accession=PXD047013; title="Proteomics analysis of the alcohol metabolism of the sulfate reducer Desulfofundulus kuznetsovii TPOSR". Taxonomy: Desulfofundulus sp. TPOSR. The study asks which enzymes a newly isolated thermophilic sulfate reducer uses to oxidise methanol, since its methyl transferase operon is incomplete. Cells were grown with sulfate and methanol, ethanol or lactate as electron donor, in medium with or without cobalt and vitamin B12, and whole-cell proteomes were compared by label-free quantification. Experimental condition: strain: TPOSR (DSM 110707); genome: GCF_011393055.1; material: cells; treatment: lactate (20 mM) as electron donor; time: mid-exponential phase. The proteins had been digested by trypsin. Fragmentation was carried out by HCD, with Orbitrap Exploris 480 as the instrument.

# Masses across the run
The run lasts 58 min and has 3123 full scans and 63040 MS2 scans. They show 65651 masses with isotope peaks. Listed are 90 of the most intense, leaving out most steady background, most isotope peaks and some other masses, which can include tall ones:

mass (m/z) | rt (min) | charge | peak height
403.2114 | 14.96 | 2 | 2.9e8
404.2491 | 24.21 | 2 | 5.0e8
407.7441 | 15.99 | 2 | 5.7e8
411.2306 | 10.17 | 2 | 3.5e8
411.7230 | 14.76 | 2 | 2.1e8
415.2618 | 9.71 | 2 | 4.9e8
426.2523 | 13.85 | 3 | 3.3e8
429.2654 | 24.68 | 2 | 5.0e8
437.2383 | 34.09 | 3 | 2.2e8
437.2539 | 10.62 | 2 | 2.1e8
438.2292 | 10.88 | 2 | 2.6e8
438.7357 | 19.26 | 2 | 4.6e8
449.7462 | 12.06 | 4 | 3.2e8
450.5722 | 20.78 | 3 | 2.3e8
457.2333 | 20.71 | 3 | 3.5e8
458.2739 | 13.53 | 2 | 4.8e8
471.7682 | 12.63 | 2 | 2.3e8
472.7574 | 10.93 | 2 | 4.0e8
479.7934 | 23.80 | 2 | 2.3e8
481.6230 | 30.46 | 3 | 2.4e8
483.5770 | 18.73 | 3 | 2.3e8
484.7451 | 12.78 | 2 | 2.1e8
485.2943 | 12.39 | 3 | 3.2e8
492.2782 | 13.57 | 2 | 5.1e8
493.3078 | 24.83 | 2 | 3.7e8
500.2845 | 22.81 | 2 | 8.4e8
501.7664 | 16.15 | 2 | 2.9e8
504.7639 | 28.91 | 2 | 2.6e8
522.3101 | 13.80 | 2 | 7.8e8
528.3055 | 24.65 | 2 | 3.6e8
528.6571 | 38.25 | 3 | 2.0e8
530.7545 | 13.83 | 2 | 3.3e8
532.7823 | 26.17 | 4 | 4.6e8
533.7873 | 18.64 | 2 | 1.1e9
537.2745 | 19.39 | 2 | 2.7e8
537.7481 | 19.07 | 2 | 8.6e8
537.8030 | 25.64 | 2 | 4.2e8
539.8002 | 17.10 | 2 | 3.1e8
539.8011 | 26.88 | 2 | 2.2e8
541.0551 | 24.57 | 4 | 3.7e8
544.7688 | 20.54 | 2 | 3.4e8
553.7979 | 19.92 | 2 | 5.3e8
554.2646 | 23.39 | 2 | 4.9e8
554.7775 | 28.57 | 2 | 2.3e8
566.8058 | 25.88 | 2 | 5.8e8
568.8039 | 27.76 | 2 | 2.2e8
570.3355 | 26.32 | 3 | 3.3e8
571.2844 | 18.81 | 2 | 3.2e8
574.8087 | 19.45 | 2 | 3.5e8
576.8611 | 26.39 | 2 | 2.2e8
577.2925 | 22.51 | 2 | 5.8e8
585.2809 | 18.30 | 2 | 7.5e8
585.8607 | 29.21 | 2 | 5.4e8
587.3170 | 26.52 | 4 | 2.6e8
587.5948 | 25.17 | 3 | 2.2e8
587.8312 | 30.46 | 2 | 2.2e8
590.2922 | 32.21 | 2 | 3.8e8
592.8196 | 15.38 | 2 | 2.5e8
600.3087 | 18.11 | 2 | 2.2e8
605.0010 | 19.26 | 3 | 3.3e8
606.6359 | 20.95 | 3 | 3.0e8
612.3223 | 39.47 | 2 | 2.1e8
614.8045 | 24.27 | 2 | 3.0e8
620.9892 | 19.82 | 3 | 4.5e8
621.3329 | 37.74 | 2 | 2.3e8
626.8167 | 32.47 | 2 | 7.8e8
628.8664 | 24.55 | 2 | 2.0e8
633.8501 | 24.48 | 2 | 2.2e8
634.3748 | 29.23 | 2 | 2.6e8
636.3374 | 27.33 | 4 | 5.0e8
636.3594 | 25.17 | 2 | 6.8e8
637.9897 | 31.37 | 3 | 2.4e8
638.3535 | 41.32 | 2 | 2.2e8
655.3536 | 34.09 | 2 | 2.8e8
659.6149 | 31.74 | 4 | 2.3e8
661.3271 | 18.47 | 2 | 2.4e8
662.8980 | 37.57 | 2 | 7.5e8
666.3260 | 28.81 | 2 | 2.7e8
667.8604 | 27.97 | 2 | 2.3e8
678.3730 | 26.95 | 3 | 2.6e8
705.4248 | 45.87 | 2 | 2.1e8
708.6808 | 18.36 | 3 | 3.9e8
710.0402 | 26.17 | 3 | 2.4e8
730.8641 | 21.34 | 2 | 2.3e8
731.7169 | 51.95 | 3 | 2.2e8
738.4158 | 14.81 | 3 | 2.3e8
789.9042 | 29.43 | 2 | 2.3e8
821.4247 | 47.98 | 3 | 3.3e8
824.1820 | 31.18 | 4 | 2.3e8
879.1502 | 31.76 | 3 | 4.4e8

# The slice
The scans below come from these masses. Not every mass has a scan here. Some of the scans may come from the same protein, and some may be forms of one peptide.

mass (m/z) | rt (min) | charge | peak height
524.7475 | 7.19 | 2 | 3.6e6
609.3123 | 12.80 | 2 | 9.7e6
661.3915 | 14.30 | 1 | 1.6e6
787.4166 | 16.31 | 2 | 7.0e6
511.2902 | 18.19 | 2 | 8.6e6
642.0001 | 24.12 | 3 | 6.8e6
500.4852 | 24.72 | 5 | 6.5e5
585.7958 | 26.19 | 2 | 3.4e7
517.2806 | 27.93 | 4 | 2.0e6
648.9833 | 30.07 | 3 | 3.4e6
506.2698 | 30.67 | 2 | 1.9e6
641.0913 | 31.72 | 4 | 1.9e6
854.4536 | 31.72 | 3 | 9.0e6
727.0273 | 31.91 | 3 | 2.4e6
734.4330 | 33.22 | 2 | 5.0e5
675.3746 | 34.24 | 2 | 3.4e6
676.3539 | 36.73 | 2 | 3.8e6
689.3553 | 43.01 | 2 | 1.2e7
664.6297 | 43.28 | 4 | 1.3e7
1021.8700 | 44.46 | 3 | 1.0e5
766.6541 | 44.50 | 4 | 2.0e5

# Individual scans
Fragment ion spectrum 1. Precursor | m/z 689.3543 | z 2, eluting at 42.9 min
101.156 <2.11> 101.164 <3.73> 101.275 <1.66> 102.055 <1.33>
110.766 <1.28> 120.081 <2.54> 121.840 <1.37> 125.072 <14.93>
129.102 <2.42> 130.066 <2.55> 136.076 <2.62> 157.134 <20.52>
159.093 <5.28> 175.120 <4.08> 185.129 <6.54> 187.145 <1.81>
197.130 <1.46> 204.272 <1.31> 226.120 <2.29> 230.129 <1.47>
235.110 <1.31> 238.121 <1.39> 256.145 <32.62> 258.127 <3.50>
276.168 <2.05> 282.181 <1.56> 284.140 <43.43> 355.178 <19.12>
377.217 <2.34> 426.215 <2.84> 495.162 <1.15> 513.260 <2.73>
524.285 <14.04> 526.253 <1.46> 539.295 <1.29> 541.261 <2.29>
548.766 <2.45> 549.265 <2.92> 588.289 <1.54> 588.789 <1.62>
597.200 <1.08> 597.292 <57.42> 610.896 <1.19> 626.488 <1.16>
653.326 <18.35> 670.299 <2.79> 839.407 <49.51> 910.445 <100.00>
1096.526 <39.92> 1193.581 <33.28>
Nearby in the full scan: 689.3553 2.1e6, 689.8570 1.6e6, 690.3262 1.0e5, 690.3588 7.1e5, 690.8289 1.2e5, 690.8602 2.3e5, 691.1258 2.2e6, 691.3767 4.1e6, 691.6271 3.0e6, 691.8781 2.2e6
Match: AIPWAWEFTTR, probability 0.99
Source protein: Alanine--tRNA ligase (alaS, A0A1M6ID53, Desulfofundulus thermosubterraneus)
What each peak is: 175.12: y1, 276.17: y2, 377.22: y3, 524.29: y4, 653.33: y5, 839.41: y6, 910.45: y7, 1096.53: y8, 548.77: y8^2, 1193.58: y9, 597.29: y9^2, 185.13: b2, 282.18: b3, 539.30: b5, 588.29: y9-H2O^2, 157.13: a2, 256.15: int. PW-CO, 284.14: int. PW, 355.18: int. PWA, 541.26: int. PWAW, 670.30: int. PWAWE, 102.06: imm(E), 120.08: imm(F), 159.09: imm(W), 549.27: y8^2+i, 588.79: y9-H2O^2+i

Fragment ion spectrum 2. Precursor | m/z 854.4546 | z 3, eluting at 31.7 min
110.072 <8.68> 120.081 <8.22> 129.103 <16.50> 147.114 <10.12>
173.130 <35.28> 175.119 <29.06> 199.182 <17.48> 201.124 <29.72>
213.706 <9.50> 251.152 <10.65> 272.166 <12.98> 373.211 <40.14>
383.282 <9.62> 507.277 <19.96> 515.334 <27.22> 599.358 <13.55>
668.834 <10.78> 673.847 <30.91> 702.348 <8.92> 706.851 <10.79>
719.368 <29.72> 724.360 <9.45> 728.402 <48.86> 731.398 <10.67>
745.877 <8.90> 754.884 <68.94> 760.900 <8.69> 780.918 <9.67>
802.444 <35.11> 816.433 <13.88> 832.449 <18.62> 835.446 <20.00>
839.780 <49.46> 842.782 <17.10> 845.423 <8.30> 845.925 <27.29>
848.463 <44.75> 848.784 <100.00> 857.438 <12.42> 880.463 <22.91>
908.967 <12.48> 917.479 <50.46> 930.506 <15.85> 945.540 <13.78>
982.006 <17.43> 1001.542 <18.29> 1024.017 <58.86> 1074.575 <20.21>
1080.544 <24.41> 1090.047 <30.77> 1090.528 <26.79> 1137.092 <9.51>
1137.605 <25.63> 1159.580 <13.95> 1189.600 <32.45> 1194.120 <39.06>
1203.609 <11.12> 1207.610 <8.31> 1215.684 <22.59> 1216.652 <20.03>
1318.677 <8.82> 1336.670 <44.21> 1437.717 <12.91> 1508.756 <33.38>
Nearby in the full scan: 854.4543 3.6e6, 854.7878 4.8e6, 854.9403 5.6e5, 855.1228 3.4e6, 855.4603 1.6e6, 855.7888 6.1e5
Match: IIRSEEERFGETLAQGTEILNR, probability 0.99
Source protein: Alanine--tRNA ligase (alaS, A0A1M6ID53, Desulfofundulus thermosubterraneus)
What each peak is: 175.12: y1, 515.33: y4, 373.21: y6^2, 802.44: y7, 930.51: y8, 1001.54: y9, 1215.68: y11, 917.48: y16^2, 982.01: y17^2, 1090.05: y19^2, 383.28: b3, 599.36: b5, 728.40: b6, 857.44: b7, 507.28: b8^2, 673.85: b11^2, 724.36: b12^2, 780.92: b13^2, 816.43: b14^2, 880.46: b15^2, 908.97: b16^2, 1024.02: b18^2, 1080.54: b19^2, 1137.09: b20^2, 1194.12: b21^2, 1159.58: y20-NH3^2, 199.18: a2, 848.46: precursor-H2O^3, 848.78: precursor-NH3^3, 120.08: imm(F)

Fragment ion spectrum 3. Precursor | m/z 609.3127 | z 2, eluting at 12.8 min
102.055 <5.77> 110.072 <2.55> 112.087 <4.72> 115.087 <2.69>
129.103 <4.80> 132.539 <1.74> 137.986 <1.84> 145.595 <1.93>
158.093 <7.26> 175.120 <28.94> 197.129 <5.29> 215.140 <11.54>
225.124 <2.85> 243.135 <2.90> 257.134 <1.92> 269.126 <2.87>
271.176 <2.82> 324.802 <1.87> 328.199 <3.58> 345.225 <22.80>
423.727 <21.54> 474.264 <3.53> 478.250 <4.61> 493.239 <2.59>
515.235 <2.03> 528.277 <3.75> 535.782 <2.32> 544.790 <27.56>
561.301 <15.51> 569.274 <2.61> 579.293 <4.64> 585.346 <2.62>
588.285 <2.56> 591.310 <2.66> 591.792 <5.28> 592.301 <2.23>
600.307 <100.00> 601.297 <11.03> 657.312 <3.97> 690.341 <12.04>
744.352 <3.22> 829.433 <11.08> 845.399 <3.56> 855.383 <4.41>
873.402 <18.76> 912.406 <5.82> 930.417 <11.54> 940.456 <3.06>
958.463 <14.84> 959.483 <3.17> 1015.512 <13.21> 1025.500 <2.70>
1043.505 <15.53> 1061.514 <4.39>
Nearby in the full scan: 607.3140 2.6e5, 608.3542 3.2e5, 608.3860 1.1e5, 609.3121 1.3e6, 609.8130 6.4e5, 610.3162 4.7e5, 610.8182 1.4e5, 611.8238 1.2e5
Match: ELERESEGLR, probability 0.99
Source protein: Alanine--tRNA ligase (alaS, A0A1M6ID53, Desulfofundulus thermosubterraneus)
What each peak is: 175.12: y1, 345.23: y3, 474.26: y4, 561.30: y5, 690.34: y6, 423.73: y7^2, 544.79: y9^2, 243.14: b2, 528.28: b4, 657.31: b5, 744.35: b6, 873.40: b7, 930.42: b8, 1043.51: b9, 158.09: y1-NH3, 271.18: y2-NH3, 328.20: y3-NH3, 958.46: y8-NH3, 535.78: y9-H2O^2, 225.12: b2-H2O, 855.38: b7-H2O, 912.41: b8-H2O, 1025.50: b9-H2O, 102.06: a1, 215.14: a2, 845.40: a7, 1015.51: a9, 600.31: precursor-H2O^2, 112.09: imm(R-NH3)

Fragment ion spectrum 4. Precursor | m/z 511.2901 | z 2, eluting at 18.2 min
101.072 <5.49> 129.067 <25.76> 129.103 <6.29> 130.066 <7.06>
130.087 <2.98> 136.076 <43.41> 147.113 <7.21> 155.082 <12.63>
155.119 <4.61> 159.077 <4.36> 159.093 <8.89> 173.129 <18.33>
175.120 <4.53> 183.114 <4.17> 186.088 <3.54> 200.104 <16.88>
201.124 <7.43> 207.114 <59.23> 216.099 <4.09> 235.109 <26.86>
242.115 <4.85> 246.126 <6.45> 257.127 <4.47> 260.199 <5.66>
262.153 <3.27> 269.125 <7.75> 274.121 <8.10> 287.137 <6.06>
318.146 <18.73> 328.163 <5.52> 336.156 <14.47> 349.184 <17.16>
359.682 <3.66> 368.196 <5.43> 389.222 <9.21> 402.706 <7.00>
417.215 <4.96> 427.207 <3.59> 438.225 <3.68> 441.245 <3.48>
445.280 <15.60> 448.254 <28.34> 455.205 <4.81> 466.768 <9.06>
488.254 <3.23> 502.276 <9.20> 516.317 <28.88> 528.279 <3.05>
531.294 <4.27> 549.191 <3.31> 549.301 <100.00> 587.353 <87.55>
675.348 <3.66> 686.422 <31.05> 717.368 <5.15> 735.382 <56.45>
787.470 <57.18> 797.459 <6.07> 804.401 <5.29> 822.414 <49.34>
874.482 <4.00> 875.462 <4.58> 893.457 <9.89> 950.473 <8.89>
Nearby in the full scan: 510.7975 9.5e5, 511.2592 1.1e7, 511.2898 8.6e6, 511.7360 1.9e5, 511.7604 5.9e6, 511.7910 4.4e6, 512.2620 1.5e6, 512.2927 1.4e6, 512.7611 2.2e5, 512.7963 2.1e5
Match: AYTVAAGQLK, probability 0.99
Source protein: Alanine--tRNA ligase (alaS, A0A1M6ID53, Desulfofundulus thermosubterraneus)
What each peak is: 147.11: y1, 260.20: y2, 445.28: y4, 516.32: y5, 587.35: y6, 686.42: y7, 787.47: y8, 235.11: b2, 336.16: b3, 875.46: b9, 129.10: y1-H2O, 130.09: y1-NH3, 466.77: y9-H2O^2, 318.15: b3-H2O, 417.22: b4-H2O, 488.25: b5-H2O, 207.11: a2, 129.07: int. AG, 173.13: int. TV-CO, 183.11: int. TV-H2O, 186.09: int. GQ, 200.10: int. AAG, 201.12: int. TV, 257.13: int. AGQ, 328.16: int. AAGQ, 101.07: imm(Q), 136.08: imm(Y)

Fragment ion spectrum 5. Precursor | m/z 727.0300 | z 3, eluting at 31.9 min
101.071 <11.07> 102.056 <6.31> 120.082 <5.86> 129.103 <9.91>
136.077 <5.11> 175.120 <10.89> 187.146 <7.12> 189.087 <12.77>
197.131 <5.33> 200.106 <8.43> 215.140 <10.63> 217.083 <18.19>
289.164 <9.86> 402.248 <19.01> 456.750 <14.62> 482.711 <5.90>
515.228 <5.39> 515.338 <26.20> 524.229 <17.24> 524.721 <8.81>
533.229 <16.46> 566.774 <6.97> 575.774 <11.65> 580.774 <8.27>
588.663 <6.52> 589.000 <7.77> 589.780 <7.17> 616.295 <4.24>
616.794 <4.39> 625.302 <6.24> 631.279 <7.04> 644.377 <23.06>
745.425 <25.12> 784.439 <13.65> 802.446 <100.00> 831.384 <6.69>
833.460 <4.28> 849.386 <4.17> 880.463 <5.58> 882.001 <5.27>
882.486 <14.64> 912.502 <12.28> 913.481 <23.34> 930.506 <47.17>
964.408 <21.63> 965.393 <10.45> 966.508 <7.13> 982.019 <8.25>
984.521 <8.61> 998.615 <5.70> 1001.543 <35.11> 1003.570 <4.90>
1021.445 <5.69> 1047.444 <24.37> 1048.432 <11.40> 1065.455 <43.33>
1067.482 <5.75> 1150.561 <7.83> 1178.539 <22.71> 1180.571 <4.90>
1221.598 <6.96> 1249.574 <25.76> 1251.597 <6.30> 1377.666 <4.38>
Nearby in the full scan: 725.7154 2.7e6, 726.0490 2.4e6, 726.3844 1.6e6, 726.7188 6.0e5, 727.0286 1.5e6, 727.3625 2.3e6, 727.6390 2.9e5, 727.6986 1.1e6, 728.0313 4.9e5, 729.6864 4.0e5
Relative to scan 2, the neutral mass is about 382.27 Da lighter. The peaks in common include that scan's y1, y4, y7, y8 and y9. Shifted by that mass, divided by the ion's charge: scan 2's b5 to 217.08 (b2 here), b11^2 to 482.71 (b8^2 here), b12^2 to 533.23 (b9^2 here).
Match: SEEERFGETLAQGTEILNR, probability 0.99
Source protein: Alanine--tRNA ligase (alaS, A0A1M6ID53, Desulfofundulus thermosubterraneus)
What each peak is: 175.12: y1, 289.16: y2, 402.25: y3, 515.34: y4, 644.38: y5, 745.43: y6, 802.45: y7, 930.51: y8, 1001.54: y9, 217.08: b2, 964.41: b8, 482.71: b8^2, 1065.46: b9, 533.23: b9^2, 1178.54: b10, 1249.57: b11, 784.44: y7-H2O, 912.50: y8-H2O, 913.48: y8-NH3, 456.75: y8-H2O^2, 984.52: y9-NH3, 1047.44: b9-H2O, 1048.43: b9-NH3, 524.23: b9-H2O^2, 524.72: b9-NH3^2, 580.77: b10-H2O^2, 189.09: a2, 187.15: int. TL-CO, 197.13: int. TL-H2O, 200.11: int. AQ, 215.14: int. TL, 101.07: imm(Q), 102.06: imm(E), 120.08: imm(F)

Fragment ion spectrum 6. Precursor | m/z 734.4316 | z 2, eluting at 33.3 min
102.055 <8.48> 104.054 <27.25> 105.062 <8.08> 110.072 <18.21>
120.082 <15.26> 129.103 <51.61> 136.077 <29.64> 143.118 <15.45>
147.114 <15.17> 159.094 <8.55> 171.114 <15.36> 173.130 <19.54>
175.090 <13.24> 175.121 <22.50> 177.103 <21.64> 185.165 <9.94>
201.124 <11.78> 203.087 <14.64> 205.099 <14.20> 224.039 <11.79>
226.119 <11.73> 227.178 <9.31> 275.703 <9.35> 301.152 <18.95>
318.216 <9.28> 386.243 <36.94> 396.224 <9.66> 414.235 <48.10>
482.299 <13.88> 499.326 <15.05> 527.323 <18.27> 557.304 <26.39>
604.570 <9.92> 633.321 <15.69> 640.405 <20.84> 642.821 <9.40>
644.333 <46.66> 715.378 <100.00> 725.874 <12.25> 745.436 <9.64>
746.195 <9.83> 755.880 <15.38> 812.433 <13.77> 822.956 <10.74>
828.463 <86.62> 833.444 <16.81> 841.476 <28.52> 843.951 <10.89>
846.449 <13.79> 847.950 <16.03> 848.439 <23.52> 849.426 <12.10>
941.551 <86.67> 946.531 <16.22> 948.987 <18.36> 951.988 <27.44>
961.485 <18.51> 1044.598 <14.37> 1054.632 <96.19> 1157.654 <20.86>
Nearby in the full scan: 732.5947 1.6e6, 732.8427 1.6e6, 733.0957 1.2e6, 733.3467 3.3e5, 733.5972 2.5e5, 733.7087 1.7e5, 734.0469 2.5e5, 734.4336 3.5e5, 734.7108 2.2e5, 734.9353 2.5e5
Match: LGSGVILLASPVGER, probability 0.99
Source protein: Alanine--tRNA ligase (alaS, A0A1M6ID53, Desulfofundulus thermosubterraneus)
What each peak is: 175.12: y1, 557.30: y5, 644.33: y6, 715.38: y7, 828.46: y8, 941.55: y9, 1054.63: y10, 171.11: b2, 414.24: b5, 527.32: b6, 640.41: b7, 396.22: b5-H2O, 143.12: a2, 386.24: a5, 499.33: a6, 227.18: int. IL, 301.15: int. GSGV, 102.06: imm(E)

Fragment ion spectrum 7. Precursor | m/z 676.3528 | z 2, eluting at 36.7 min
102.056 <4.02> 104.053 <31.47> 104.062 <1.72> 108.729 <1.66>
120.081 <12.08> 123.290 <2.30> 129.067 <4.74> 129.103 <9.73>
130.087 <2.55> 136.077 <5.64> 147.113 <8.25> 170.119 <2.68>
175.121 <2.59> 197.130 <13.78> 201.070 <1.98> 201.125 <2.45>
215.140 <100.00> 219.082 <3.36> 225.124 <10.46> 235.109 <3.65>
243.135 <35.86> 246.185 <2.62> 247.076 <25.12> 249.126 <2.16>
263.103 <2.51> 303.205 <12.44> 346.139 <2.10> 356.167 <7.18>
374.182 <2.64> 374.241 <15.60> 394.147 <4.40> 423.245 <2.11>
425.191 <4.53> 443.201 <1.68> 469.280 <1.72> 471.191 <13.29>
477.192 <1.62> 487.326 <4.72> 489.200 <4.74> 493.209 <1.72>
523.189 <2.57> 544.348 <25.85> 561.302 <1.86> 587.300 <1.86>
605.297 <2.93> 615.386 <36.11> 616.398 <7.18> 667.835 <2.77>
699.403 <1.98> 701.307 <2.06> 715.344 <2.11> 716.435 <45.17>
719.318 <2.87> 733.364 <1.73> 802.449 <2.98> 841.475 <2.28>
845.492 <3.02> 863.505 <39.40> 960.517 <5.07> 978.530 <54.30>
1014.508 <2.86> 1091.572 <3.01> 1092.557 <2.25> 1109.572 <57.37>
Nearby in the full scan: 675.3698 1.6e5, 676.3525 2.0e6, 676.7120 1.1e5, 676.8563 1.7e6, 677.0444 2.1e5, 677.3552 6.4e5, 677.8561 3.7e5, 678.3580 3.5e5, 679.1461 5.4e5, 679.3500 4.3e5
Match: EIMDFTAGLAGVK, probability 0.99
Source protein: Alanine--tRNA ligase (alaS, A0A1M6ID53, Desulfofundulus thermosubterraneus)
What each peak is: 147.11: y1, 246.19: y2, 303.21: y3, 374.24: y4, 487.33: y5, 544.35: y6, 615.39: y7, 716.44: y8, 863.51: y9, 978.53: y10, 1109.57: y11, 243.14: b2, 489.20: b4, 129.10: y1-H2O, 130.09: y1-NH3, 699.40: y8-NH3, 845.49: y9-H2O, 960.52: y10-H2O, 225.12: b2-H2O, 356.17: b3-H2O, 471.19: b4-H2O, 719.32: b6-H2O, 102.06: a1, 215.14: a2, 667.84: precursor-NH3^2, 129.07: int. AG, 219.08: int. MD-CO, 235.11: int. DF-CO, 247.08: int. MD, 249.13: int. FT, 263.10: int. DF, 394.15: int. MDF, 104.05: imm(M), 120.08: imm(F)

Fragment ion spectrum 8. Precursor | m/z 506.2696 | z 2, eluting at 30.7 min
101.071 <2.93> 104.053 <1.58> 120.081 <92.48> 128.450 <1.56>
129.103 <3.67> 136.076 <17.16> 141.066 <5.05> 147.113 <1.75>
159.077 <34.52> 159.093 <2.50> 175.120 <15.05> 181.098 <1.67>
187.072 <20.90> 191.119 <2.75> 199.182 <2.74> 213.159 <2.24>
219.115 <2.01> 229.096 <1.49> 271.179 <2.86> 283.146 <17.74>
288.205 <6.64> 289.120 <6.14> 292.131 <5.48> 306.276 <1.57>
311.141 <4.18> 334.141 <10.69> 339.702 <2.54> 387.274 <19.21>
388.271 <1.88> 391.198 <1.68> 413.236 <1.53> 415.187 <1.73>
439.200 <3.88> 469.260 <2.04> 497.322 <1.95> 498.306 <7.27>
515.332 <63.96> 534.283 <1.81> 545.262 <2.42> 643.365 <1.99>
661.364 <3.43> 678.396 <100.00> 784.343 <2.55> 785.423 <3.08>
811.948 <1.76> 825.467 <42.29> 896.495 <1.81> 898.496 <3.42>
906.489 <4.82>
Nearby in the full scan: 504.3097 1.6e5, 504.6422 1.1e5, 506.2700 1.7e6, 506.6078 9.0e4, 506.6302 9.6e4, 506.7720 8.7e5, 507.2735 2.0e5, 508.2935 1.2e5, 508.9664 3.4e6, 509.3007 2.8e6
Match: DAFYQVLR, probability 0.99
Source protein: Alanine--tRNA ligase (alaS, A0A1M6ID53, Desulfofundulus thermosubterraneus)
What each peak is: 175.12: y1, 288.21: y2, 387.27: y3, 515.33: y4, 678.40: y5, 339.70: y5^2, 825.47: y6, 413.24: y6^2, 896.50: y7, 187.07: b2, 334.14: b3, 271.18: y2-NH3, 497.32: y4-H2O, 498.31: y4-NH3, 661.36: y5-NH3, 159.08: a2, 191.12: int. AF-CO, 213.16: int. VL, 219.12: int. AF, 283.15: int. FY-CO, 292.13: int. YQ, 311.14: int. FY, 391.20: int. YQV, 439.20: int. FYQ, 101.07: imm(Q), 120.08: imm(F), 136.08: imm(Y)

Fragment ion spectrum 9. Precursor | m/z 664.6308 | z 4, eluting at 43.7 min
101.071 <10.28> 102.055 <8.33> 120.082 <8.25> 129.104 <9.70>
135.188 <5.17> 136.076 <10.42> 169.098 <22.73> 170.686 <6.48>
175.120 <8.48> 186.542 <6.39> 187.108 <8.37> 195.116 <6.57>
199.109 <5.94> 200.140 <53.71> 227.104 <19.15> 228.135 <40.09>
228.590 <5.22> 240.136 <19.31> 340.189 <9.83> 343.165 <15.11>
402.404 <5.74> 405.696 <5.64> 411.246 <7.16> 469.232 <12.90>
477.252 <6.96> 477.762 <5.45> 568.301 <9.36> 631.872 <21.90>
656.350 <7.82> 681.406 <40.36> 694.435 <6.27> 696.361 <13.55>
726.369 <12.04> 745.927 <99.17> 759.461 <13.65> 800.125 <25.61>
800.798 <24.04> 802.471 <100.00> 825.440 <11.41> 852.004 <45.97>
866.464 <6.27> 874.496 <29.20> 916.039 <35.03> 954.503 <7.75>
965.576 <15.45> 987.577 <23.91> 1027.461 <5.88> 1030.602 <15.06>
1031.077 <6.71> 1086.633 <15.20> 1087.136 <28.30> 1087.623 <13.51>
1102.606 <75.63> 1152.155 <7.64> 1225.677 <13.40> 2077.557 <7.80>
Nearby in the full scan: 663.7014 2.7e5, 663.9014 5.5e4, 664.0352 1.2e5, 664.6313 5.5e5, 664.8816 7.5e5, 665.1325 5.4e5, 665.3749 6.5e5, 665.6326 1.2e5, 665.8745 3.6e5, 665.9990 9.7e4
Match: VSAPELEVQVLEVSRPVEGIIVHR, probability 0.99
Source protein: Alanine--tRNA ligase (alaS, A0A1M6ID53, Desulfofundulus thermosubterraneus)
What each peak is: 175.12: y1, 411.25: y3, 694.44: y6, 631.87: y11^2, 681.41: y12^2, 745.93: y13^2, 802.47: y14^2, 852.00: y15^2, 916.04: y16^2, 965.58: y17^2, 1086.63: y19^2, 800.13: y21^3, 187.11: b2, 726.37: b7, 825.44: b8, 169.10: b2-H2O, 240.14: b3-H2O, 199.11: int. PE-CO, 227.10: int. PE, 340.19: int. PEL, 469.23: int. PELE, 568.30: int. PELEV, 696.36: int. PELEVQ, 101.07: imm(Q), 102.06: imm(E), 1087.14: y19^2+i
Another precursor seems to contribute: NLDLDSIIAEVK (2+), giving 228.14: b2, 343.17: b3, 759.46: y7, 874.50: y8, 987.58: y9, 1102.61: y10

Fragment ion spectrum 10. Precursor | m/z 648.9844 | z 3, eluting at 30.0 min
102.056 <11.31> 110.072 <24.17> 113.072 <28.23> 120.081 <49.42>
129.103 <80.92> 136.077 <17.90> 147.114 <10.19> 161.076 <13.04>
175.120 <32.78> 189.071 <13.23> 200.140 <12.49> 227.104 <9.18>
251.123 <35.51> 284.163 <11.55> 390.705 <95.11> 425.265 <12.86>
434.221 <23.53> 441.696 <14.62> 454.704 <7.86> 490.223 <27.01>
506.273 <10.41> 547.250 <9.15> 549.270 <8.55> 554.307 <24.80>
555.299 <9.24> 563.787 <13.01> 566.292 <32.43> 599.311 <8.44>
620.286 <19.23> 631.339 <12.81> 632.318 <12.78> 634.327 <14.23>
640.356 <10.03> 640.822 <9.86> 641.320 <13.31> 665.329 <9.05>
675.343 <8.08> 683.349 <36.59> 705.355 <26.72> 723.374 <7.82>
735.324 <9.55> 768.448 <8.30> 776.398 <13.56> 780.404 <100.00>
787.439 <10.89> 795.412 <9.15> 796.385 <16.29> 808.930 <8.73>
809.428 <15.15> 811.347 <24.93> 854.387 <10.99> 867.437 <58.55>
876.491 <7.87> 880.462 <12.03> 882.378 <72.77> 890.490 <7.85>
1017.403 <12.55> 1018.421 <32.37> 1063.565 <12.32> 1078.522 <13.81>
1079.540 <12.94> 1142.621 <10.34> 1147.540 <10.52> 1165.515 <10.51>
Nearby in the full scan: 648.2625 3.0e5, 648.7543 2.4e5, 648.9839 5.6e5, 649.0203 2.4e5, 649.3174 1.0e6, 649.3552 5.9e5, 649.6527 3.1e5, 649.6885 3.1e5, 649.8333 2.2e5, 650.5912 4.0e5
Match: FDFTHYAPVSPEELHR, probability 0.99
Source protein: Alanine--tRNA ligase (alaS, A0A1M6ID53, Desulfofundulus thermosubterraneus)
What each peak is: 175.12: y1, 425.27: y3, 554.31: y4, 683.35: y5, 780.40: y6, 390.71: y6^2, 867.44: y7, 434.22: y7^2, 1063.57: y9, 811.35: b6, 882.38: b7, 441.70: b7^2, 490.22: b8^2, 665.33: y5-H2O, 640.82: y11-NH3^2, 1147.54: b10-H2O, 854.39: a7, 227.10: int. PE, 284.16: int. PVS, 102.06: imm(E), 110.07: imm(H), 120.08: imm(F), 136.08: imm(Y), 641.32: y11-NH3^2+i

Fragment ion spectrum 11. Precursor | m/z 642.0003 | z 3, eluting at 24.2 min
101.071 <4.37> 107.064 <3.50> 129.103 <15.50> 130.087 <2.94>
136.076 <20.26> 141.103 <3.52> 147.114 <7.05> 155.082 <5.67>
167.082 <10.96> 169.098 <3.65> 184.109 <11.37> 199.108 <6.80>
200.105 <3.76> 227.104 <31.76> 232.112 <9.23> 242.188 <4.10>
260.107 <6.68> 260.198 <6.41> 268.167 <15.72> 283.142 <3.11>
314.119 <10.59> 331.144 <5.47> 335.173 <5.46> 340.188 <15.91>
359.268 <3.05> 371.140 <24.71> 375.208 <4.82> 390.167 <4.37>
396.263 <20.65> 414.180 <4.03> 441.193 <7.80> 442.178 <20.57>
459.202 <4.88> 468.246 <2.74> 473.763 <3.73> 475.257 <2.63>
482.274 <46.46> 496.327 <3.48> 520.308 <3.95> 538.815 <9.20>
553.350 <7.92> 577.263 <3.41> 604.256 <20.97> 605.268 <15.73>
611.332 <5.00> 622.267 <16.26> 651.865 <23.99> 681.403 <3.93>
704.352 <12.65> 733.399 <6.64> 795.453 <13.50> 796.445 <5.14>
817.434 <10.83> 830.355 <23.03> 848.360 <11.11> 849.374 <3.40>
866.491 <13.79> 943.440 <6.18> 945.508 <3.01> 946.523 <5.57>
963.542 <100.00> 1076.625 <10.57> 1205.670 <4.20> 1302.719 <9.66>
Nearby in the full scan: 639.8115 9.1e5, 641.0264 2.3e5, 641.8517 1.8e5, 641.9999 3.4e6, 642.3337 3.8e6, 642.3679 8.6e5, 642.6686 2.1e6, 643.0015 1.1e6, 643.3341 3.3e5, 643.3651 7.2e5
Match: no peptide assigned

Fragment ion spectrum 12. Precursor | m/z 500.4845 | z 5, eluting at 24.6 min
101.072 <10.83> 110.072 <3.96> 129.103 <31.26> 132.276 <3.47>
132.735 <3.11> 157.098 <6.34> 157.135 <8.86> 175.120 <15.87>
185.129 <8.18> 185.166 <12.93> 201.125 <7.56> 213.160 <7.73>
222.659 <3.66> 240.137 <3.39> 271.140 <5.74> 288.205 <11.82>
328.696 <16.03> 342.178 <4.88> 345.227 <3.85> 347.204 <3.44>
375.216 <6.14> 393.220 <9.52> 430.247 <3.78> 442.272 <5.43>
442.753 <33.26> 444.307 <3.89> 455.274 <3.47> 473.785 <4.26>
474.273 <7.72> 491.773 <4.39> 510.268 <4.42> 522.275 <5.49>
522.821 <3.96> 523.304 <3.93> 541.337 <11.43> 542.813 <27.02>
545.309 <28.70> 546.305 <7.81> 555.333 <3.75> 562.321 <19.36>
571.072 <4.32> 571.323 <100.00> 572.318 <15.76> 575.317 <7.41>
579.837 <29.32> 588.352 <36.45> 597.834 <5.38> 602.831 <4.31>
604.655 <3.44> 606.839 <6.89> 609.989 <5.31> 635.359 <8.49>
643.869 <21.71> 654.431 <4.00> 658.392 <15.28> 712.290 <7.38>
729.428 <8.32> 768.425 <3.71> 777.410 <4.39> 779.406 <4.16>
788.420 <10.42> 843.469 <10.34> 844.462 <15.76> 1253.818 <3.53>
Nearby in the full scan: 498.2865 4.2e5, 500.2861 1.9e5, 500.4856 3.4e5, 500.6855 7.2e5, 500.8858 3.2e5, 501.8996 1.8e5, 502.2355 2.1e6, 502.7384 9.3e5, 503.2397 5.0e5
Match: SLKEVLGGHVHQAGSLVEPDRLR isolated at M+1, probability 0.98
Source protein: a variant or close relative of Alanine--tRNA ligase (alaS, A0A1M6ID53, Desulfofundulus thermosubterraneus)
What each peak is: 175.12: y1, 288.21: y2, 444.31: y3, 222.66: y3^2, 328.70: y5^2, 393.22: y6^2, 442.75: y7^2, 542.81: y9^2, 571.32: y10^2, 606.84: y11^2, 609.99: y17^3, 201.13: b2, 562.32: y10-H2O^2, 597.83: y11-H2O^2, 101.07: imm(Q), 110.07: imm(H)

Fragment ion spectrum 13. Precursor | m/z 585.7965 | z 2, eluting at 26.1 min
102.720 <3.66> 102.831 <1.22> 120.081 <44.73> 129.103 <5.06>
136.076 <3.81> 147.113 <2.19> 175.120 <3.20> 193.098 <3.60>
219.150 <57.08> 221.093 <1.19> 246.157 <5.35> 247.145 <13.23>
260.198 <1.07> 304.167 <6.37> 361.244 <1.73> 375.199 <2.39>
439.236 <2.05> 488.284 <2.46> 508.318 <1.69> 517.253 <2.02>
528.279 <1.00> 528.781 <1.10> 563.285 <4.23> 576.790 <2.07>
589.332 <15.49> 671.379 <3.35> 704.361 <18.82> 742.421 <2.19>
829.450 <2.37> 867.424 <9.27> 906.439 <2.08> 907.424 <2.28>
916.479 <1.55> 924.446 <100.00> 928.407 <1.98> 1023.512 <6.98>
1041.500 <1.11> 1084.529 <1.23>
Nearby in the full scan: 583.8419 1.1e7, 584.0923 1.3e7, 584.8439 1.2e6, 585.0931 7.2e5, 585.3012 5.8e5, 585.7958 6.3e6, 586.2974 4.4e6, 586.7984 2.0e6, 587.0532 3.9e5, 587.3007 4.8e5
Match: FVGYDTLEAR, probability 0.99
Source protein: Alanine--tRNA ligase (alaS, A0A1M6ID53, Desulfofundulus thermosubterraneus)
What each peak is: 175.12: y1, 246.16: y2, 375.20: y3, 488.28: y4, 589.33: y5, 704.36: y6, 867.42: y7, 924.45: y8, 1023.51: y9, 247.15: b2, 304.17: b3, 906.44: y8-H2O, 907.42: b8-H2O, 219.15: a2, 576.79: precursor-H2O^2, 193.10: int. GY-CO, 221.09: int. GY, 120.08: imm(F), 136.08: imm(Y)

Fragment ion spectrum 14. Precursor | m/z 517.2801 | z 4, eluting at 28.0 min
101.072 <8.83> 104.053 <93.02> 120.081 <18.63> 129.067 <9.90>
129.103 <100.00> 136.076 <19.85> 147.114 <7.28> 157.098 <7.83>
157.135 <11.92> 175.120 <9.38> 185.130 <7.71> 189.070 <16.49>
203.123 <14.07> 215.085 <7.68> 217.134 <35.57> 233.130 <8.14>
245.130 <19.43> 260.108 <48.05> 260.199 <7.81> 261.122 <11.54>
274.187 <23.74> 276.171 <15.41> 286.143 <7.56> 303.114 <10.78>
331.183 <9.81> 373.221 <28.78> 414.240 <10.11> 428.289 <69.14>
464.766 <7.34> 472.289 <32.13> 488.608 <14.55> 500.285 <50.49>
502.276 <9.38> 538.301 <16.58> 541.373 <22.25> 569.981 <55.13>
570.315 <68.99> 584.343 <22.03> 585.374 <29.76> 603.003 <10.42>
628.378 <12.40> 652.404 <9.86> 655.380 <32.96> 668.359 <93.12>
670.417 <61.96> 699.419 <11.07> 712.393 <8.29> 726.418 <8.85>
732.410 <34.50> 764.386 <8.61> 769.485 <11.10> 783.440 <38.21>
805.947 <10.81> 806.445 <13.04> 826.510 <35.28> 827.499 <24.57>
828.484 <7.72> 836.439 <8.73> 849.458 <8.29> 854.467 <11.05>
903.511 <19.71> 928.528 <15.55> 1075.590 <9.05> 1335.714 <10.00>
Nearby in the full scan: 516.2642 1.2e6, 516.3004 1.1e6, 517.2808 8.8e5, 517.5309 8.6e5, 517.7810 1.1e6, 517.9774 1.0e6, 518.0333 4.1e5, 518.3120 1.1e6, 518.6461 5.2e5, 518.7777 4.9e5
Match: AGMVPFKPYFTGAAKPEVR, probability 0.99
Source protein: Alanine--tRNA ligase (alaS, A0A1M6ID53, Desulfofundulus thermosubterraneus)
What each peak is: 175.12: y1, 274.19: y2, 500.29: y4, 628.38: y5, 699.42: y6, 414.24: y8^2, 928.53: y9, 464.77: y9^2, 1075.59: y10, 538.30: y10^2, 1335.71: y12, 668.36: y12^2, 732.41: y13^2, 488.61: y13^3, 805.95: y14^2, 854.47: y15^2, 569.98: y15^3, 603.00: y16^3, 129.07: b2, 260.11: b3, 101.07: a2, 189.07: int. GM, 217.13: int. PF-CO, 233.13: int. PY-CO, 245.13: int. PF, 261.12: int. PY, 276.17: int. FK, 104.05: imm(M), 120.08: imm(F), 136.08: imm(Y), 570.32: y15^3+i, 806.45: y14^2+i

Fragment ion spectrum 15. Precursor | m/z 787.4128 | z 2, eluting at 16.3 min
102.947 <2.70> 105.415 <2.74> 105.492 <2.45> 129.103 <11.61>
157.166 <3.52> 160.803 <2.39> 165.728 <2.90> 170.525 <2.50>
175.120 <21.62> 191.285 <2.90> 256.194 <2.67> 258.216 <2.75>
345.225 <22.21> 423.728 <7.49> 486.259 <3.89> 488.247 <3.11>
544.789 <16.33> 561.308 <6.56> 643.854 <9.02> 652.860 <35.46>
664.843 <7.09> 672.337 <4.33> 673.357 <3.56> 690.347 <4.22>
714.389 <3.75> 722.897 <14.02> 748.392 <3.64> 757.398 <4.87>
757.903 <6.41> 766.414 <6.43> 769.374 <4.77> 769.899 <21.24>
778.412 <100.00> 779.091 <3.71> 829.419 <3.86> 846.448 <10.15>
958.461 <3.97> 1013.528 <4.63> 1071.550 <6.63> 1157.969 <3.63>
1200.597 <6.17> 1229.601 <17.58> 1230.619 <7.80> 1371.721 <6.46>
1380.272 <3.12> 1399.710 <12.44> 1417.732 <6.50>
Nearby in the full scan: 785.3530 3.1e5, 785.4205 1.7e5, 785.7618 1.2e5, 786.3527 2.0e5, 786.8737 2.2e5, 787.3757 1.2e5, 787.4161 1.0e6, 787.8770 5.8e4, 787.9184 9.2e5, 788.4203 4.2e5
Relative to scan 3, this peptide measures about 356.20 Da heavier. Recurring here: scan 3's y1, y3, y5, y6, y7^2 and y9^2. Shifted by that mass: scan 3's b5 to 1013.53 (b8 here), b7 to 1229.60 (b10 here), b9 to 1399.71 (b12 here).
Match: EVKELERESEGLR, probability 0.90
Source protein: Alanine--tRNA ligase (alaS, A0A1M6ID53, Desulfofundulus thermosubterraneus)
What each peak is: 175.12: y1, 345.23: y3, 561.31: y5, 690.35: y6, 846.45: y7, 423.73: y7^2, 488.25: y8^2, 544.79: y9^2, 673.36: y11^2, 722.90: y12^2, 486.26: b4, 1013.53: b8, 1229.60: b10, 1399.71: b12, 672.34: y6-H2O, 829.42: y7-NH3, 958.46: y8-NH3, 1071.55: y9-NH3, 1200.60: y10-NH3, 664.84: y11-NH3^2, 714.39: y12-NH3^2, 1371.72: a12, 778.41: precursor-H2O^2

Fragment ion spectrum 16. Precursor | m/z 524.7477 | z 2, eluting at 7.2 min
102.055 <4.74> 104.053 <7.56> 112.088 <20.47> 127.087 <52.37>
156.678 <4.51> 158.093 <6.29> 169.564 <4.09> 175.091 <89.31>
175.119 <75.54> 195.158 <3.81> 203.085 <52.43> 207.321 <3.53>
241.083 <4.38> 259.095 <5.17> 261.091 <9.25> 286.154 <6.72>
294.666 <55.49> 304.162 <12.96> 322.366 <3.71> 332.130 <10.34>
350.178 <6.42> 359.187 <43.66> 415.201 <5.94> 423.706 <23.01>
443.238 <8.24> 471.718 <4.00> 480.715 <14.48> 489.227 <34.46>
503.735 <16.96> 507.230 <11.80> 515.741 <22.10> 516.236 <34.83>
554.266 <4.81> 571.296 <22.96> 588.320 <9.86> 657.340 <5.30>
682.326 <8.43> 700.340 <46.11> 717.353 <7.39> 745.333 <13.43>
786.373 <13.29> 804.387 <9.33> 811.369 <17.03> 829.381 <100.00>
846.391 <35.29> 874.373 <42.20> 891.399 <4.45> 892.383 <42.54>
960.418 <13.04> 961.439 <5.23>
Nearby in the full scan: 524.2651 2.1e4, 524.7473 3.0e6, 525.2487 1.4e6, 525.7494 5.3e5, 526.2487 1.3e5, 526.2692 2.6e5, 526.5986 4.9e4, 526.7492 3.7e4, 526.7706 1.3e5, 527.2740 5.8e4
Match: AMEEQRER, probability 0.90
Source protein: Alanine--tRNA ligase (alaS, A0A1M6ID53, Desulfofundulus thermosubterraneus)
What each peak is: 175.12: y1, 304.16: y2, 588.32: y4, 294.67: y4^2, 717.35: y5, 359.19: y5^2, 423.71: y6^2, 489.23: y7^2, 203.09: b2, 332.13: b3, 745.33: b6, 874.37: b7, 158.09: y1-NH3, 286.15: y2-H2O, 443.24: y3-NH3, 571.30: y4-NH3, 700.34: y5-NH3, 350.18: y5-H2O^2, 829.38: y6-NH3, 415.20: y6-NH3^2, 960.42: y7-NH3, 480.72: y7-NH3^2, 175.09: a2, 515.74: precursor-H2O^2, 516.24: precursor-NH3^2, 241.08: int. EE-H2O, 259.10: int. EE, 261.09: int. ME, 102.06: imm(E), 104.05: imm(M), 112.09: imm(R-NH3)

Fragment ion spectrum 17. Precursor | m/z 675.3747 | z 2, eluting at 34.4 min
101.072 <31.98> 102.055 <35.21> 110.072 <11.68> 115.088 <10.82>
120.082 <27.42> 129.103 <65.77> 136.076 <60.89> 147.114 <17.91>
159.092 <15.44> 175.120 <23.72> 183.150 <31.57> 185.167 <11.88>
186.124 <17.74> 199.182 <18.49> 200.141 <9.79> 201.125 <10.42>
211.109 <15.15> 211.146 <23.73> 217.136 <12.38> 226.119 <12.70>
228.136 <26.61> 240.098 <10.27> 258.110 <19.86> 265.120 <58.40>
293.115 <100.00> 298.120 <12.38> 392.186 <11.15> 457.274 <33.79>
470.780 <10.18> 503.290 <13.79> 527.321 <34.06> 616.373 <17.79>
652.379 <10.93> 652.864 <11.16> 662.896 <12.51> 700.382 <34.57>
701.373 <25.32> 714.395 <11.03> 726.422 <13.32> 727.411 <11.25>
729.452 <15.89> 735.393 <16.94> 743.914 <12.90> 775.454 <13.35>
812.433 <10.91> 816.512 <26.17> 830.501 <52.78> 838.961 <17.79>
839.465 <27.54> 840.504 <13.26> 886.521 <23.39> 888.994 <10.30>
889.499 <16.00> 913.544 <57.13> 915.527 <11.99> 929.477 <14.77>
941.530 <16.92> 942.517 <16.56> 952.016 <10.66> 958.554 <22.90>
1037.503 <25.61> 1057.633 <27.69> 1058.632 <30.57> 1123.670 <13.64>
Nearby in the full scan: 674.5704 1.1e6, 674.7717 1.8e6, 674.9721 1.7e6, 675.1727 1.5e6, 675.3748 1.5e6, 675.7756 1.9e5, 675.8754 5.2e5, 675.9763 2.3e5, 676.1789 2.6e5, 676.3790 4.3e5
Match: YEVQTLLEQVK, probability 0.99
Source protein: Alanine--tRNA ligase (alaS, A0A1M6ID53, Desulfofundulus thermosubterraneus)
What each peak is: 147.11: y1, 503.29: y4, 616.37: y5, 729.45: y6, 830.50: y7, 958.55: y8, 1057.63: y9, 293.12: b2, 392.19: b3, 129.10: y1-H2O, 941.53: y8-NH3, 470.78: y8-H2O^2, 265.12: a2, 101.07: imm(Q), 102.06: imm(E), 136.08: imm(Y), 1058.63: y9+i

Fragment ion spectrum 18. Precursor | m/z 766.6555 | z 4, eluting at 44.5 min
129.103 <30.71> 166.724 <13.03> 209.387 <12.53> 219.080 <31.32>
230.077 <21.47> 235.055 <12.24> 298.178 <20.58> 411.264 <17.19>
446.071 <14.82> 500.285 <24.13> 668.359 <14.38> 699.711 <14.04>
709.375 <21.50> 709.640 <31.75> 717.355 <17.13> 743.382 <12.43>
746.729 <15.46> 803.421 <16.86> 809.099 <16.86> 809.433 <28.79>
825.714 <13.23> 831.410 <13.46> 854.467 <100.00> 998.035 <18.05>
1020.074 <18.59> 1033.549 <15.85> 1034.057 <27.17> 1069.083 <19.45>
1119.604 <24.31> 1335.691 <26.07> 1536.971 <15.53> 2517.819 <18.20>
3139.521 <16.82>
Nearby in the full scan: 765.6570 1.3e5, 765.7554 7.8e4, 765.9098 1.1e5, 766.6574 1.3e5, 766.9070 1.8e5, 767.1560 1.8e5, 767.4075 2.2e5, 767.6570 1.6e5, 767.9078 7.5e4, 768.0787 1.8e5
Relative to scan 14, the neutral mass is about 997.50 Da heavier. Recurring here: scan 14's y4, y12, y12^2 and y15^2.
Match: NDPSLLWTAAGMVPFKPYFTGAAKPEVR, probability 0.90
Source protein: Alanine--tRNA ligase (alaS, A0A1M6ID53, Desulfofundulus thermosubterraneus)
What each peak is: 500.29: y4, 1335.69: y12, 668.36: y12^2, 854.47: y15^2, 998.04: y18^2, 1033.55: y19^2, 1069.08: y20^2, 1119.60: y21^2, 746.73: y21^3, 230.08: b2, 298.18: int. PSL, 411.26: int. PSLL, 1034.06: y19^2+i

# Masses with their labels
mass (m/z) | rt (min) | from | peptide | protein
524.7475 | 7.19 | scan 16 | AMEEQRER | alaS
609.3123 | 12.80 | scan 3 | ELERESEGLR | alaS
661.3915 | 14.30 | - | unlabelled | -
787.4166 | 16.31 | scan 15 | EVKELERESEGLR | alaS
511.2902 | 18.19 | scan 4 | AYTVAAGQLK | alaS
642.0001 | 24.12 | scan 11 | unlabelled | -
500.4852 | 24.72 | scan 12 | SLKEVLGGHVHQAGSLVEPDRLR isolated at M+1 | a variant or close relative of alaS
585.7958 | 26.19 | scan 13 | FVGYDTLEAR | alaS
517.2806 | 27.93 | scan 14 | AGMVPFKPYFTGAAKPEVR | alaS
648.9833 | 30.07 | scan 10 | FDFTHYAPVSPEELHR | alaS
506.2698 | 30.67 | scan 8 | DAFYQVLR | alaS
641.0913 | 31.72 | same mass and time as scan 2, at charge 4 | IIRSEEERFGETLAQGTEILNR | alaS
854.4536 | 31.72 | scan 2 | IIRSEEERFGETLAQGTEILNR | alaS
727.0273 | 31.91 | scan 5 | SEEERFGETLAQGTEILNR | alaS
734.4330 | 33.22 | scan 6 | LGSGVILLASPVGER | alaS
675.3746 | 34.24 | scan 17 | YEVQTLLEQVK | alaS
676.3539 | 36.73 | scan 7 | EIMDFTAGLAGVK | alaS
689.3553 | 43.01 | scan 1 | AIPWAWEFTTR | alaS
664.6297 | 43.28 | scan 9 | VSAPELEVQVLEVSRPVEGIIVHR | alaS
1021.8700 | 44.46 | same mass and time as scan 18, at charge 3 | NDPSLLWTAAGMVPFKPYFTGAAKPEVR | alaS
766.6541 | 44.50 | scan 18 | NDPSLLWTAAGMVPFKPYFTGAAKPEVR | alaS

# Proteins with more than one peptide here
- Scans 1, 2, 3, 4, 5, 6, 7, 8, 9, 10, 12, 13, 14, 15, 16, 17 and 18: 17 peptides of Alanine--tRNA ligase (alaS, A0A1M6ID53, Desulfofundulus thermosubterraneus) or of its close relatives.